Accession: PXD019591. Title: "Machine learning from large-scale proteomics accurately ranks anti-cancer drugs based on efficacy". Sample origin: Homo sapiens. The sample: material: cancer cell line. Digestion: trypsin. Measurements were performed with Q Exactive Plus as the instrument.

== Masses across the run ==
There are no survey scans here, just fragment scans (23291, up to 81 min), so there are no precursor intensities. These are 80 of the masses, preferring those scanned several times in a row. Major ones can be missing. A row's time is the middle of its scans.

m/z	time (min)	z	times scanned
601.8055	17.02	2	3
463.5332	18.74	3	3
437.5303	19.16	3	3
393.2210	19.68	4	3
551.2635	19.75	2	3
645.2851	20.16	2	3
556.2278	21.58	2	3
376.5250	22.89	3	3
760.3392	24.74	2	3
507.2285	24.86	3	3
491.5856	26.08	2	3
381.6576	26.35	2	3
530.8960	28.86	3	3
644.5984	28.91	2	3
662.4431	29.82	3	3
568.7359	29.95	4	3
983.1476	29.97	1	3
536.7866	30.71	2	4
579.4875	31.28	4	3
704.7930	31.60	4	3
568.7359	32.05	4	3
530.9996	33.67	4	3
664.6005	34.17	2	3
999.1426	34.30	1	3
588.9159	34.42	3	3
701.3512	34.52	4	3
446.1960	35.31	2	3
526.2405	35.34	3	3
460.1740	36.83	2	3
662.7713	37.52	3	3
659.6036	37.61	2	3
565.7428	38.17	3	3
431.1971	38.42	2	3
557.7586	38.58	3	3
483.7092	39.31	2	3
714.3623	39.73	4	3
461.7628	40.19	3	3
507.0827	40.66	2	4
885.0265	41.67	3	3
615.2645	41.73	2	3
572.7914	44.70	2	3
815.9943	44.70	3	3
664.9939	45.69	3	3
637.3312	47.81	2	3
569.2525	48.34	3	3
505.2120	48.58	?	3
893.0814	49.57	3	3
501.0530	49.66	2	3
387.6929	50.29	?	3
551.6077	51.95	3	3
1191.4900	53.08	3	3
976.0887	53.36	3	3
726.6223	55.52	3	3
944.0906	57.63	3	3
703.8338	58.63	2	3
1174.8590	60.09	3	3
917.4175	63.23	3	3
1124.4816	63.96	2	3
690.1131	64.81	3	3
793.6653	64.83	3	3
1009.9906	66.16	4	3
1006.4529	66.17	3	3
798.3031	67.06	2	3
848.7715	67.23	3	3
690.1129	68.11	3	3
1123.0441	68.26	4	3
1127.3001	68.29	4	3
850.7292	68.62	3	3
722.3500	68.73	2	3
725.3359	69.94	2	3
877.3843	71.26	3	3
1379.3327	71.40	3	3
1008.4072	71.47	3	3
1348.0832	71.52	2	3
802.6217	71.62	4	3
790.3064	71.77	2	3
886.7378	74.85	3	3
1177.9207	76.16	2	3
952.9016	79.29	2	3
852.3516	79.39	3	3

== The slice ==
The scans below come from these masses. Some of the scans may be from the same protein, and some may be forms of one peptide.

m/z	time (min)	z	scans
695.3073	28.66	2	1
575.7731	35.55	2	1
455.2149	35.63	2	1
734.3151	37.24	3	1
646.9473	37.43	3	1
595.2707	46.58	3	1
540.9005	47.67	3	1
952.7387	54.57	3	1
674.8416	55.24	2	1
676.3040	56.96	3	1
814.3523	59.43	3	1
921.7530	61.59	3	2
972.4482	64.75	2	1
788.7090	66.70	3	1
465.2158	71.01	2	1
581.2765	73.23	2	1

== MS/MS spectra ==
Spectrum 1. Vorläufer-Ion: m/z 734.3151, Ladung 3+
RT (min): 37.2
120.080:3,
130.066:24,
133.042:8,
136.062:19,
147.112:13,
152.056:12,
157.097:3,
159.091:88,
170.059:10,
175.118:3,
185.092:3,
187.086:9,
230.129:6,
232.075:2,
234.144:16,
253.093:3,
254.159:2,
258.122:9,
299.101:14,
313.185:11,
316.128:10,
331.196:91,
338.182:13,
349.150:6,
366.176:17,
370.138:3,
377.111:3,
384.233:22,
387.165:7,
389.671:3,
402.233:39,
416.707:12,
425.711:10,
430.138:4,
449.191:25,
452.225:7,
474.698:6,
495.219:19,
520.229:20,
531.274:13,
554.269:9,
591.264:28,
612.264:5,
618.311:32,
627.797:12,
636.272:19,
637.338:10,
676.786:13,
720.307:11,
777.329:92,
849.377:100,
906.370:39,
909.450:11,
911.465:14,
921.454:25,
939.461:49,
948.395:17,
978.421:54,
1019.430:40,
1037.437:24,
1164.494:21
Interpreted peaks:
m/z 147.112: y1 +K
m/z 234.144: y2 +S
m/z 331.196: y3 +P
m/z 402.233: y4 +A
m/z 531.274: y5 +E
m/z 618.311: y6 +S
m/z 389.671: y7^2+ +C[Carbamidomethyl]
m/z 849.377: y8 +A
m/z 978.421: y9 +E
m/z 1164.494: y10 +W
m/z 777.329: y15^2+
m/z 384.233: b4
m/z 1037.437: b11
m/z 612.264: b12^2+ +W
m/z 676.786: b13^2+ +E
m/z 313.185: y3-H2O
m/z 157.097: y3-H2O^2+
m/z 316.128: b6-NH3^2+
m/z 637.338: b7-H3PO4
m/z 948.395: b10-H2O
m/z 474.698: b10-H2O^2+
m/z 939.461: b11-H3PO4
m/z 1019.430: b11-H2O
m/z 627.797: b13-H3PO4^2+
m/z 185.092: int(PS)
m/z 230.129: int(AW-CO)
m/z 232.075: int(AC[Carbamidomethyl])
m/z 254.159: int(RP)
m/z 258.122: int(AW)
m/z 377.111: int(C[Carbamidomethyl]SE)
m/z 387.165: int(AWE)
m/z 520.229: int(VRPS[Phospho])
m/z 133.042: imm. C(cam)
m/z 159.091: imm. W
Likeliest peptide: AGVRPS[Phospho]SSGSAWEAC[Carbamidomethyl]SEAPSK (confidence 0.40); else AGVRPSS[Phospho]SGSAWEAC[Carbamidomethyl]SEAPSK (confidence 0.35); else AGVRPSSS[Phospho]GSAWEAC[Carbamidomethyl]SEAPSK (confidence 0.25)
Same sequence; the site is what is uncertain.
From: General transcription factor 3C polypeptide 1 (GTF3C1, Q12789)

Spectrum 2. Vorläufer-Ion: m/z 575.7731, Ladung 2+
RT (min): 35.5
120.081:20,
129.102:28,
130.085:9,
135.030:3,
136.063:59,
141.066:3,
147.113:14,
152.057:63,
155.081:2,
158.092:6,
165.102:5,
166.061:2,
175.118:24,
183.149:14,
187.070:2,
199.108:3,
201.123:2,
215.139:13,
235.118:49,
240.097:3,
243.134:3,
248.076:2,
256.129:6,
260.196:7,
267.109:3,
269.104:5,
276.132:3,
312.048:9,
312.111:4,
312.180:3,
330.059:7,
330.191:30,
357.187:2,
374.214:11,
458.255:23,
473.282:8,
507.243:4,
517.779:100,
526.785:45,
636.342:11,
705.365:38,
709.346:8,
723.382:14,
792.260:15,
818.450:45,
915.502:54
Interpreted peaks:
m/z 175.118: y1 +R
m/z 374.214: y3 +AQ
m/z 473.282: y4 +V
m/z 636.342: y5 +Y
m/z 507.243: y8^2+ +PLS[Phospho]
m/z 235.118: b2 +HP
m/z 158.092: y1-NH3
m/z 357.187: y3-NH3
m/z 705.365: y6-H3PO4
m/z 818.450: y7-H3PO4
m/z 915.502: y8-H3PO4
m/z 458.255: y8-H3PO4^2+
m/z 330.191: b3-H2O
m/z 526.785: p-H3PO4^2+
Likeliest peptide: HPLS[Phospho]YVAQR (confidence 0.99)
From: V-type immunoglobulin domain-containing suppressor of T-cell activation (VSIR, Q9H7M9)

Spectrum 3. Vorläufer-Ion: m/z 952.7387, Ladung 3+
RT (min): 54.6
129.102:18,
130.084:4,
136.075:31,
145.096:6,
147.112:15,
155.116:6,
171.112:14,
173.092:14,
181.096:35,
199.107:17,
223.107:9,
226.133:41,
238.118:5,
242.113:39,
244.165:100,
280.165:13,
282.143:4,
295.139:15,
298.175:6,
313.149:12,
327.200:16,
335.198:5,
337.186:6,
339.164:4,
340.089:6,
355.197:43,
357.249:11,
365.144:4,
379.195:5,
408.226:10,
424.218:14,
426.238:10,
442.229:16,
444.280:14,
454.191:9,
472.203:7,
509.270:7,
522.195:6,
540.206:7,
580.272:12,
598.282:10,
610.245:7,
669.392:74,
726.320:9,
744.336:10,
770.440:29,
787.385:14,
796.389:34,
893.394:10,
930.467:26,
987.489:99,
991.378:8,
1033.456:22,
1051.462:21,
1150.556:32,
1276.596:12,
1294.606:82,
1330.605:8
Interpreted peaks:
m/z 147.112: y1 +K
m/z 244.165: y2 +P
m/z 357.249: y3 +L
m/z 444.280: y4 +S
m/z 669.392: y6 +PQ
m/z 335.198: y6^2+
m/z 770.440: y7 +T
m/z 930.467: y8 +C[Carbamidomethyl]
m/z 987.489: y9 +G
m/z 1150.556: y10 +Y
m/z 1294.606: y12 +GS
m/z 796.389: y15^2+ +PTV
m/z 173.092: b2 +TA
m/z 340.089: b3 +S[Phospho]
m/z 540.206: b5 +IS
m/z 129.102: y1-H2O
m/z 130.084: y1-NH3
m/z 1276.596: y12-H2O
m/z 787.385: y15-H2O^2+
m/z 242.113: b3-H3PO4
m/z 355.197: b4-H3PO4
m/z 442.229: b5-H3PO4
m/z 522.195: b5-H2O
m/z 145.096: a2
m/z 171.112: int(TP-CO)
m/z 181.096: int(TP-H2O)
m/z 199.107: int(TP)
m/z 280.165: int(PTV-H2O)
m/z 295.139: int(PQS-H2O)
m/z 298.175: int(PTV)
m/z 313.149: int(PQS)
m/z 365.144: int(GSYG)
m/z 472.203: int(PSEGT)
m/z 136.075: imm. Y
Likeliest peptide: TAS[Phospho]ISSS[Phospho]PSEGTPTVGSYGC[Carbamidomethyl]TPQSLPK (confidence 0.50); else TAS[Phospho]ISSSPSEGT[Phospho]PTVGSYGC[Carbamidomethyl]TPQSLPK (confidence 0.20); else TAS[Phospho]ISSSPS[Phospho]EGTPTVGSYGC[Carbamidomethyl]TPQSLPK (confidence 0.10); else TAS[Phospho]ISS[Phospho]SPSEGTPTVGSYGC[Carbamidomethyl]TPQSLPK (confidence 0.05)
Same sequence; the site is what is uncertain.
From: La-related protein 1 (LARP1, Q6PKG0)

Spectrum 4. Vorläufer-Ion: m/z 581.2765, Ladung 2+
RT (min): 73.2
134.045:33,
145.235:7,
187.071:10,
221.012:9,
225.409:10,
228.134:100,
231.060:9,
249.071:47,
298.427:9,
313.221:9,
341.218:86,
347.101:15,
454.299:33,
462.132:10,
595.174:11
Interpreted peaks:
m/z 134.045: y1 +D
m/z 249.071: y2 +D
m/z 228.134: b2 +[Carbamyl]-AL
m/z 341.218: b3 +L
m/z 454.299: b4 +L
m/z 231.060: y2-H2O
m/z 313.221: a3
m/z 187.071: int(GE)
m/z 347.101: int(C[Carbamidomethyl]GE)
m/z 462.132: int(C[Carbamidomethyl]GED)
Likeliest peptide: [Carbamyl]-ALLLLC[Carbamidomethyl]GEDD (confidence 0.85)
From: Annexin A5 (ANXA5, P08758)

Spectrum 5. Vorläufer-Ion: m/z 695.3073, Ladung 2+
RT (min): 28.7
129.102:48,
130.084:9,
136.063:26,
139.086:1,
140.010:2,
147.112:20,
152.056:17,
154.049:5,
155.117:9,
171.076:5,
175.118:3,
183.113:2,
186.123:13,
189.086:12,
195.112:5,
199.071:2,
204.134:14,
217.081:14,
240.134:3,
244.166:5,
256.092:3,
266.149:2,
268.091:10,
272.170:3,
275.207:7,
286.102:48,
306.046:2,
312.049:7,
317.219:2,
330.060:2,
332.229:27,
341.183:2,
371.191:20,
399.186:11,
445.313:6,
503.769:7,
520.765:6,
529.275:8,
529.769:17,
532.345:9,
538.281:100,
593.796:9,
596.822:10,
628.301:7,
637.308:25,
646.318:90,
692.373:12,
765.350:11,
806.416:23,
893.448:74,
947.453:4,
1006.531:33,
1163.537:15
Interpreted peaks:
m/z 147.112: y1 +K
m/z 275.207: y2 +K
m/z 332.229: y3 +G
m/z 445.313: y4 +I
m/z 532.345: y5 +S
m/z 692.373: y6 +C[Carbamidomethyl]
m/z 806.416: y7 +N
m/z 893.448: y8 +S
m/z 1006.531: y9 +L
m/z 503.769: y9^2+
m/z 217.081: b2 +SE
m/z 129.102: y1-H2O
m/z 130.084: y1-NH3
m/z 538.281: y10-H3PO4^2+
m/z 199.071: b2-H2O
m/z 286.102: b3-H3PO4
m/z 399.186: b4-H3PO4
m/z 189.086: a2
m/z 646.318: p-H3PO4^2+
m/z 186.123: int(GK)
Likeliest peptide: SES[Phospho]LSNC[Carbamidomethyl]SIGKK (confidence 0.99)
From: Ankyrin repeat and SAM domain-containing protein 1A (ANKS1A, Q92625)

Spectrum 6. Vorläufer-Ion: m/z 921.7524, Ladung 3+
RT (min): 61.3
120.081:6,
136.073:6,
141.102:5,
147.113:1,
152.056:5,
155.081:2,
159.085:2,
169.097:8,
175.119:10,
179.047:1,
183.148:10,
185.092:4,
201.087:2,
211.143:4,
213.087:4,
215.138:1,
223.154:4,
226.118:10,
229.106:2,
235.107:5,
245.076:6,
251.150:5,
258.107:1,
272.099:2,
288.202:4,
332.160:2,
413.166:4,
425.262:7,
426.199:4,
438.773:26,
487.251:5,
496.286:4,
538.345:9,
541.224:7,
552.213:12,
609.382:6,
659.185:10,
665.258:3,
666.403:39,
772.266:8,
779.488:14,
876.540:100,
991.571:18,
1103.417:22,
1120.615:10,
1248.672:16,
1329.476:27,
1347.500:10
Interpreted peaks:
m/z 175.119: y1 +R
m/z 288.202: y2 +L
m/z 425.262: y3 +H
m/z 538.345: y4 +I
m/z 609.382: y5 +A
m/z 666.403: y6 +G
m/z 779.488: y7 +L
m/z 876.540: y8 +P
m/z 438.773: y8^2+
m/z 991.571: y9 +D
m/z 496.286: y9^2+
m/z 1120.615: y10 +E
m/z 1248.672: y12 +GA
m/z 245.076: b2 +ED
m/z 413.166: b4 +PA
m/z 1347.500: b10
m/z 1329.476: b10-H2O
m/z 141.102: int(PA-CO)
m/z 169.097: int(PA)
m/z 183.148: int(PL-CO)
m/z 185.092: int(DP-CO)
m/z 201.087: int(AE)
m/z 211.143: int(PL)
m/z 213.087: int(DP)
m/z 223.154: int(LH-CO)
m/z 226.118: int(PAG)
m/z 251.150: int(LH)
m/z 258.107: int(GAE)
m/z 426.199: int(PAGAE)
m/z 541.224: int(PAGAED)
m/z 136.073: imm. Y
Likeliest peptide: EDPAY[Phospho]LHYYDPAGAEDPLGAIHLR (confidence 0.50); else EDPAYLHY[Phospho]YDPAGAEDPLGAIHLR (confidence 0.35); else EDPAYLHYY[Phospho]DPAGAEDPLGAIHLR (confidence 0.10)
Same sequence; the site is what is uncertain.
From: Pleckstrin (PLEK, P08567)

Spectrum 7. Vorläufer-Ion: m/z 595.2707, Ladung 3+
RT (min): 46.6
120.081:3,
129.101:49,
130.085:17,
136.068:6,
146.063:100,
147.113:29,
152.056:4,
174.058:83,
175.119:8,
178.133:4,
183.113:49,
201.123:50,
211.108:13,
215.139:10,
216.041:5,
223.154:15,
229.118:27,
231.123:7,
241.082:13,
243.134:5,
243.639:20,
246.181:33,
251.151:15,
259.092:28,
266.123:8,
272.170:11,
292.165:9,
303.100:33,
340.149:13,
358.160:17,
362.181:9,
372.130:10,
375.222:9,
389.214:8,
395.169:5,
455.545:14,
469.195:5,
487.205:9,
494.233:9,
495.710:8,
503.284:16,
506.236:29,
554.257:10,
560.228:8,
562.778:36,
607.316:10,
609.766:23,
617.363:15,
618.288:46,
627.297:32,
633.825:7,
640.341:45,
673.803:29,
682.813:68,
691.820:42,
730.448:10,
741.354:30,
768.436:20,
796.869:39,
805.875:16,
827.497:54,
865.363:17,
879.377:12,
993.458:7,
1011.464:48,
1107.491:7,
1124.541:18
Interpreted peaks:
m/z 147.113: y1 +K
m/z 246.181: y2 +V
m/z 375.222: y3 +E
m/z 503.284: y4 +Q
m/z 640.341: y5 +H
m/z 768.436: y6 +K
m/z 1011.464: y7 +Y[Phospho]
m/z 506.236: y7^2+
m/z 1124.541: y8 +I
m/z 562.778: y8^2+
m/z 627.297: y9^2+ +E
m/z 691.820: y10^2+ +E
m/z 741.354: y11^2+ +V
m/z 805.875: y12^2+ +E
m/z 174.058: b1 +[Acetyl]-M
m/z 303.100: b2 +E
m/z 129.101: y1-H2O
m/z 130.085: y1-NH3
m/z 993.458: y7-H2O
m/z 618.288: y9-H2O^2+
m/z 682.813: y10-H2O^2+
m/z 796.869: y12-H2O^2+
m/z 146.063: a1
m/z 201.123: int(EV-CO)
m/z 211.108: int(EV-H2O)
m/z 215.139: int(EI-CO)
m/z 229.118: int(EV)
m/z 241.082: int(EE-H2O)
m/z 243.134: int(EI)
m/z 259.092: int(EE)
m/z 266.123: int(HQ)
m/z 340.149: int(EVE-H2O)
m/z 358.160: int(EVE)
m/z 372.130: int(Y[Phospho]K)
m/z 395.169: int(HQE)
m/z 487.205: int(EVEE)
m/z 494.233: int(HQEV)
m/z 216.041: imm. Y(ph)
Likeliest peptide: [Acetyl]-MEVEEIY[Phospho]KHQEVK (confidence 0.99)
From: Mast cell-expressed membrane protein 1 (MCEMP1, Q8IX19)
Probable co-eluting peptide: HLEINPDHPIVETLR/3 at m/z 594.99, with y1 175.119, b2 251.151, b5 607.316, y5 617.363, y6 730.448, y7 827.497

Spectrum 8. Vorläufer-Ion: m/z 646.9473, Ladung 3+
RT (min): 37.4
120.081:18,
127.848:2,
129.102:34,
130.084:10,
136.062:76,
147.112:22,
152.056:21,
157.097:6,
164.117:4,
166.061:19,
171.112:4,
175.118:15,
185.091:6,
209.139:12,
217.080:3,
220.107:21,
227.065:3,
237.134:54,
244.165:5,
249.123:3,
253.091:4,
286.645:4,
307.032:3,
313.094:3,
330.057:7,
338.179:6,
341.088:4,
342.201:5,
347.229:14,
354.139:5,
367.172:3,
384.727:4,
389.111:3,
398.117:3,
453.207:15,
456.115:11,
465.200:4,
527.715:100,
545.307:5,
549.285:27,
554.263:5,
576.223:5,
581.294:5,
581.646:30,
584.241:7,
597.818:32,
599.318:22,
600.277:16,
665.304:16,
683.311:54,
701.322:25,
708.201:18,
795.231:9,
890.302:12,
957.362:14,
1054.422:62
Interpreted peaks:
m/z 147.112: y1 +K
m/z 347.229: y3 +SL
m/z 599.318: y5 +HD
m/z 957.362: y7 +Y[Phospho]D
m/z 1054.422: y8 +P
m/z 527.715: y8^2+
m/z 237.134: b2 +VH
m/z 338.179: b3 +T
m/z 453.207: b4 +D
m/z 600.277: b5 +F
m/z 701.322: b6 +T
m/z 129.102: y1-H2O
m/z 130.084: y1-NH3
m/z 581.294: y5-H2O
m/z 683.311: b6-H2O
m/z 209.139: a2
m/z 157.097: int(PS-CO)
m/z 185.091: int(PS)
m/z 217.080: int(TD)
m/z 249.123: int(FT)
m/z 253.091: int(DH)
m/z 313.094: int(PY[Phospho]-CO)
m/z 341.088: int(PY[Phospho])
m/z 354.139: int(HTD)
m/z 456.115: int(PY[Phospho]D)
m/z 465.200: int(TDFT)
m/z 708.201: int(PY[Phospho]DHD)
m/z 795.231: int(PY[Phospho]DHDS)
m/z 120.081: imm. F
Likeliest peptide: VHTDFTPSPY[Phospho]DHDSLK (confidence 0.99)
From: SAM and SH3 domain-containing protein 3 (SASH3, O75995)

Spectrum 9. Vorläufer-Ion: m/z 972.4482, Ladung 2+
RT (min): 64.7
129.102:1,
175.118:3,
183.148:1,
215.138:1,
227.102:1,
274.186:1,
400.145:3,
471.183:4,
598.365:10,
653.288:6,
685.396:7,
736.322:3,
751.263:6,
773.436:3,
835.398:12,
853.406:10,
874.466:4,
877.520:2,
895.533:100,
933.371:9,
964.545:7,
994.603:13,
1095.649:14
Interpreted peaks:
m/z 175.118: y1 +R
m/z 274.186: y2 +V
m/z 598.365: y5 +PQV
m/z 685.396: y6 +S
m/z 895.533: y8 +PL
m/z 994.603: y9 +V
m/z 1095.649: y10 +T
m/z 877.520: y8-H2O
m/z 400.145: b4-H3PO4
m/z 471.183: b5-H3PO4
m/z 751.263: b7-H3PO4
m/z 215.138: int(LT)
Likeliest peptide: S[Phospho]DSQAS[Phospho]LTVPLSPQVVR (confidence 0.50); else SDS[Phospho]QAS[Phospho]LTVPLSPQVVR (confidence 0.45)
Same sequence; the site is what is uncertain.
From: Guanine nucleotide exchange protein SMCR8 (SMCR8, Q8TEV9)

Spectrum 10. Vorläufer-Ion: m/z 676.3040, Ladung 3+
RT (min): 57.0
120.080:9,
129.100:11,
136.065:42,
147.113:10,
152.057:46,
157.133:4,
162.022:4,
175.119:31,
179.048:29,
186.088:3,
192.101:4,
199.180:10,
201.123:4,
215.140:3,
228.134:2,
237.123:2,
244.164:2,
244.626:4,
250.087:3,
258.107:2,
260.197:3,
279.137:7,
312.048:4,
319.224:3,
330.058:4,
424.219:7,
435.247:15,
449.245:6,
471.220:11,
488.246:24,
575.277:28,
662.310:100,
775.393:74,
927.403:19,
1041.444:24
Interpreted peaks:
m/z 175.119: y1 +R
m/z 488.246: y4 +PTD
m/z 244.626: y4^2+
m/z 575.277: y5 +S
m/z 662.310: y6 +S
m/z 775.393: y7 +L
m/z 471.220: y4-NH3
m/z 279.137: y5-H2O^2+
m/z 927.403: b9-H3PO4
m/z 1041.444: b10-H3PO4
m/z 199.180: a2
m/z 186.088: int(AN)
m/z 201.123: int(LS)
m/z 228.134: int(NI)
Likeliest peptide: LLS[Phospho]SNEDDANILSSPTDR (confidence 0.45); else LLSS[Phospho]NEDDANILSSPTDR (confidence 0.45)
Same sequence; the site is what is uncertain.
From: Mediator of RNA polymerase II transcription subunit 24 (MED24, O75448)

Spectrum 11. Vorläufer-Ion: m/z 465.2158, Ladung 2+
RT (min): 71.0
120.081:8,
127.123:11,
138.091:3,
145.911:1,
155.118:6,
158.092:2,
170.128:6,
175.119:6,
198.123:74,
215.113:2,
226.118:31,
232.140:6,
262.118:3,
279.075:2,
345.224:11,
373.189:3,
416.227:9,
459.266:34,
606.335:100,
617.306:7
Interpreted peaks: no ion series assigned
Likeliest peptide: unknown

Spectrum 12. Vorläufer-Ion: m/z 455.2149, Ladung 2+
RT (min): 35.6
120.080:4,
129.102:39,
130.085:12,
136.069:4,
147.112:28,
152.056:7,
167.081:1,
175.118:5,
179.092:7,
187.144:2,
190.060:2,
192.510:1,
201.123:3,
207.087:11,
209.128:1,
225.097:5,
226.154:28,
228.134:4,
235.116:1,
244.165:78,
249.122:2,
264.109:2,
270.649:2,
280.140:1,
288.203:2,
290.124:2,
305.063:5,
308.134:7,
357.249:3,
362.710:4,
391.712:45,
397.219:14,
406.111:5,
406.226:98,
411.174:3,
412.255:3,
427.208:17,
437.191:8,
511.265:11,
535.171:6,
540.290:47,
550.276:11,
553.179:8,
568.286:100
Interpreted peaks:
m/z 147.112: y1 +K
m/z 244.165: y2 +P
m/z 357.249: y3 +L
m/z 305.063: b2 +S[Phospho]H
m/z 406.111: b3 +T
m/z 553.179: b4 +F
m/z 129.102: y1-H2O
m/z 130.085: y1-NH3
m/z 226.154: y2-H2O
m/z 362.710: y6-H2O^2+
m/z 207.087: b2-H3PO4
m/z 308.134: b3-H3PO4
m/z 535.171: b4-H2O
m/z 568.286: b5-H3PO4
m/z 406.226: p-H3PO4^2+
m/z 249.122: int(TF)
m/z 120.080: imm. F
Likeliest peptide: S[Phospho]HTFLPK (confidence 0.90); else SHT[Phospho]FLPK (confidence 0.05)
Same sequence; the site is what is uncertain.
From: 2',3'-cyclic-nucleotide 3'-phosphodiesterase (CNP, P09543)

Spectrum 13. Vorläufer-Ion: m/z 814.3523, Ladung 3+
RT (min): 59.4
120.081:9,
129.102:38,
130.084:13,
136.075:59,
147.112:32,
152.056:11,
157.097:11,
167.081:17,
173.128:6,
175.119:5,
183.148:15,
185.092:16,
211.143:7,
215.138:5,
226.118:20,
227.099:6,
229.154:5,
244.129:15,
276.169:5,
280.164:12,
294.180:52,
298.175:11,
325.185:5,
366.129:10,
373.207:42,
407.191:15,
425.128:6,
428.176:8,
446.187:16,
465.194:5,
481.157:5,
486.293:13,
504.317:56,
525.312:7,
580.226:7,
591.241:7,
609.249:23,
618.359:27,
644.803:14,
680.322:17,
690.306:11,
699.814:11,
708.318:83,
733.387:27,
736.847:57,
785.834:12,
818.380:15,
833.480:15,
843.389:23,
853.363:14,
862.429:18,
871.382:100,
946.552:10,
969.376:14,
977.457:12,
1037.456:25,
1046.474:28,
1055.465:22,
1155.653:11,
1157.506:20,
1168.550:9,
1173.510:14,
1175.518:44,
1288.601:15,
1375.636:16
Interpreted peaks:
m/z 147.112: y1 +K
m/z 294.180: y2 +F
m/z 504.317: y4 +PI
m/z 618.359: y5 +N
m/z 733.387: y6 +D
m/z 862.429: y7 +E
m/z 977.457: y8 +D
m/z 785.834: y13^2+
m/z 244.129: b2 +KD
m/z 446.187: b4 +SD
m/z 609.249: b5 +Y
m/z 708.318: b6 +V
m/z 871.382: b7 +Y
m/z 1055.465: b9 +PS
m/z 1168.550: b10 +L
m/z 969.376: b16^2+
m/z 129.102: y1-H2O
m/z 130.084: y1-NH3
m/z 276.169: y2-H2O
m/z 1046.474: y9-H3PO4
m/z 1175.518: y10-H3PO4
m/z 1288.601: y11-H3PO4
m/z 644.803: y11-H3PO4^2+
m/z 1375.636: y12-H3PO4
m/z 736.847: y13-H3PO4^2+
m/z 818.380: y14-H3PO4^2+
m/z 226.118: b2-H2O
m/z 227.099: b2-NH3
m/z 428.176: b4-H2O
m/z 591.241: b5-H2O
m/z 690.306: b6-H2O
m/z 853.363: b7-H2O
m/z 1037.456: b9-H2O
m/z 680.322: a6
m/z 843.389: a7
m/z 157.097: int(PS-CO)
m/z 167.081: int(PS-H2O)
m/z 183.148: int(PI-CO)
m/z 185.092: int(PS)
m/z 211.143: int(PI)
m/z 280.164: int(PSL-H2O)
m/z 298.175: int(PSL)
m/z 325.185: int(NPI)
m/z 366.129: int(SDY)
m/z 465.194: int(SDYV)
m/z 481.157: int(DSDY)
m/z 120.081: imm. F
m/z 136.075: imm. Y
Likeliest peptide: KDSDYVYPSLES[Phospho]DEDNPIFK (confidence 0.99)
From: Lysine-specific demethylase PHF2 (PHF2, O75151)

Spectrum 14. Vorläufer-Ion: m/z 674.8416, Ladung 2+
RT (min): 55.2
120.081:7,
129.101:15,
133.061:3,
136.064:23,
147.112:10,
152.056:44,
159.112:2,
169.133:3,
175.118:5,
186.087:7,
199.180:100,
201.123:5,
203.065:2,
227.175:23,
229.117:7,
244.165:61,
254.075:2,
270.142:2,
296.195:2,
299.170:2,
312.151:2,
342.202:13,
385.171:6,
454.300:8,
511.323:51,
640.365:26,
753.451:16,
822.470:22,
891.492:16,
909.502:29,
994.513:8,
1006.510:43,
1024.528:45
Interpreted peaks:
m/z 147.112: y1 +K
m/z 244.165: y2 +P
m/z 454.300: y4 +PL
m/z 511.323: y5 +G
m/z 640.365: y6 +E
m/z 753.451: y7 +L
m/z 227.175: b2 +LL
m/z 342.202: b3 +D
m/z 129.101: y1-H2O
m/z 822.470: y8-H3PO4
m/z 909.502: y9-H3PO4
m/z 1024.528: y10-H3PO4
m/z 199.180: a2
m/z 201.123: int(LD-CO)
m/z 203.065: int(DS)
m/z 229.117: int(LD)
Likeliest peptide: LLDSS[Phospho]LEGPLPK (confidence 0.80); else LLDS[Phospho]SLEGPLPK (confidence 0.20)
Same sequence; the site is what is uncertain.
From: Symplekin (SYMPK, Q92797)

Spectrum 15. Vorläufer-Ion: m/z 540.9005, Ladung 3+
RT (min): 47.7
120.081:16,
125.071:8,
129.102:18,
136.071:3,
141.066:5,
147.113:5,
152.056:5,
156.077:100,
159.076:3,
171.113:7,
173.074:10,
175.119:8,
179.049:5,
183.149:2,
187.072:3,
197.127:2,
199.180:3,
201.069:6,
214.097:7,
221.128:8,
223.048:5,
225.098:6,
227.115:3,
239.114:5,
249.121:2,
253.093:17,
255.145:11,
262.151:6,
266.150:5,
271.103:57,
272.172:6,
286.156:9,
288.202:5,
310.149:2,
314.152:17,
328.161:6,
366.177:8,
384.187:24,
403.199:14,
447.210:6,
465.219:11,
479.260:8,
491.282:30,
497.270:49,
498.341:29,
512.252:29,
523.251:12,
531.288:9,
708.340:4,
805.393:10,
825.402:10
Interpreted peaks:
m/z 175.119: y1 +R
m/z 288.202: y2 +I
m/z 531.288: y4 +QD
m/z 266.150: y4^2+
m/z 171.113: b2 +VA
Likeliest peptide: VAGS[Phospho]AGMAALT[Phospho]QDIR (confidence 0.35)
From: Transferrin receptor protein 2 (TFR2, Q9UP52), if the peptide is right

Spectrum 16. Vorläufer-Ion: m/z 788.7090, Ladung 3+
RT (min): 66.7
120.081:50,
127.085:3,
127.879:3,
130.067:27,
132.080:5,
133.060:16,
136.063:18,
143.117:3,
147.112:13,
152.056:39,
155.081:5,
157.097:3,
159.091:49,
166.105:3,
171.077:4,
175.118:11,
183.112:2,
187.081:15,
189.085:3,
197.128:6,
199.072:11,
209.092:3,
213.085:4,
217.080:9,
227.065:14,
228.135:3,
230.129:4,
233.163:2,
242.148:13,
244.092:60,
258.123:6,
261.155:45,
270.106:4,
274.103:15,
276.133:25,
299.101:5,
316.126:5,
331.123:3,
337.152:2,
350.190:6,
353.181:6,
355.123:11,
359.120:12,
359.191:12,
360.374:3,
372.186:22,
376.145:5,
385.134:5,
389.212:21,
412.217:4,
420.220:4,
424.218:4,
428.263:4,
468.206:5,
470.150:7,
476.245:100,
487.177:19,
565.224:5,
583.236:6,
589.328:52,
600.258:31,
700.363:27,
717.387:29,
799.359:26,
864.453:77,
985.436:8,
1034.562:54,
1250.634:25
Interpreted peaks:
m/z 147.112: y1 +K
m/z 261.155: y2 +N
m/z 389.212: y3 +Q
m/z 476.245: y4 +S
m/z 589.328: y5 +I
m/z 717.387: y6 +Q
m/z 864.453: y7 +F
m/z 1034.562: y9 +GL
m/z 1250.634: y11 +SE
m/z 244.092: b2 +DQ
m/z 359.120: b3 +D
m/z 487.177: b4 +Q
m/z 600.258: b5 +L
m/z 799.359: b7 +QA
m/z 985.436: b8 +W
m/z 372.186: y3-NH3
m/z 700.363: y6-NH3
m/z 350.190: y6-H2O^2+
m/z 424.218: y7-NH3^2+
m/z 227.065: b2-NH3
m/z 470.150: b4-NH3
m/z 583.236: b5-NH3
m/z 331.123: a3
m/z 189.085: int(ES-CO)
m/z 199.072: int(ES-H2O)
m/z 217.080: int(ES)
m/z 230.129: int(AW-CO)
m/z 242.148: int(QL)
m/z 258.123: int(AW)
m/z 274.103: int(SEG)
m/z 276.133: int(FQ)
m/z 316.126: int(WE)
m/z 120.081: imm. F
m/z 159.091: imm. W
Likeliest peptide: DQDQLQAWESEGLFQISQNK (confidence 0.99)
From: UDP-N-acetylhexosamine pyrophosphorylase (UAP1, Q16222)

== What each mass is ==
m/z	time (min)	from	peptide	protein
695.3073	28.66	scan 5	SES[Phospho]LSNC[Carbamidomethyl]SIGKK	ANKS1A
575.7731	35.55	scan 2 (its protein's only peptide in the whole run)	HPLS[Phospho]YVAQR	VSIR (rests on one peptide)
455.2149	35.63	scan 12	S[Phospho]HTFLPK (site uncertain)	CNP
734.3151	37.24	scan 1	AGVRPS[Phospho]SSGSAWEAC[Carbamidomethyl]SEAPSK (site uncertain)	GTF3C1
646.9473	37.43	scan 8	VHTDFTPSPY[Phospho]DHDSLK	SASH3
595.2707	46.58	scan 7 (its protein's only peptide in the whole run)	[Acetyl]-MEVEEIY[Phospho]KHQEVK	MCEMP1 (rests on one peptide)
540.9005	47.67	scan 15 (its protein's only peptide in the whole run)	VAGS[Phospho]AGMAALT[Phospho]QDIR (only a guess)	TFR2, if the peptide is right (rests on one peptide)
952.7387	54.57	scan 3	TAS[Phospho]ISSS[Phospho]PSEGTPTVGSYGC[Carbamidomethyl]TPQSLPK (site uncertain)	LARP1
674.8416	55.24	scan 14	LLDSS[Phospho]LEGPLPK (site uncertain)	SYMPK
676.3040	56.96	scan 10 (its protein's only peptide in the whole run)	LLS[Phospho]SNEDDANILSSPTDR (site uncertain)	MED24 (rests on one peptide)
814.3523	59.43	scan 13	KDSDYVYPSLES[Phospho]DEDNPIFK	PHF2
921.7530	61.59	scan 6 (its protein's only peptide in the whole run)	EDPAY[Phospho]LHYYDPAGAEDPLGAIHLR (site uncertain)	PLEK (rests on one peptide)
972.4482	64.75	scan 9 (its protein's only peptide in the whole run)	S[Phospho]DSQAS[Phospho]LTVPLSPQVVR (site uncertain)	SMCR8 (rests on one peptide)
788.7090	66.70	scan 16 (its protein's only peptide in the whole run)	DQDQLQAWESEGLFQISQNK	UAP1 (rests on one peptide)
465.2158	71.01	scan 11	not assigned	-
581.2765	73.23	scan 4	[Carbamyl]-ALLLLC[Carbamidomethyl]GEDD	ANXA5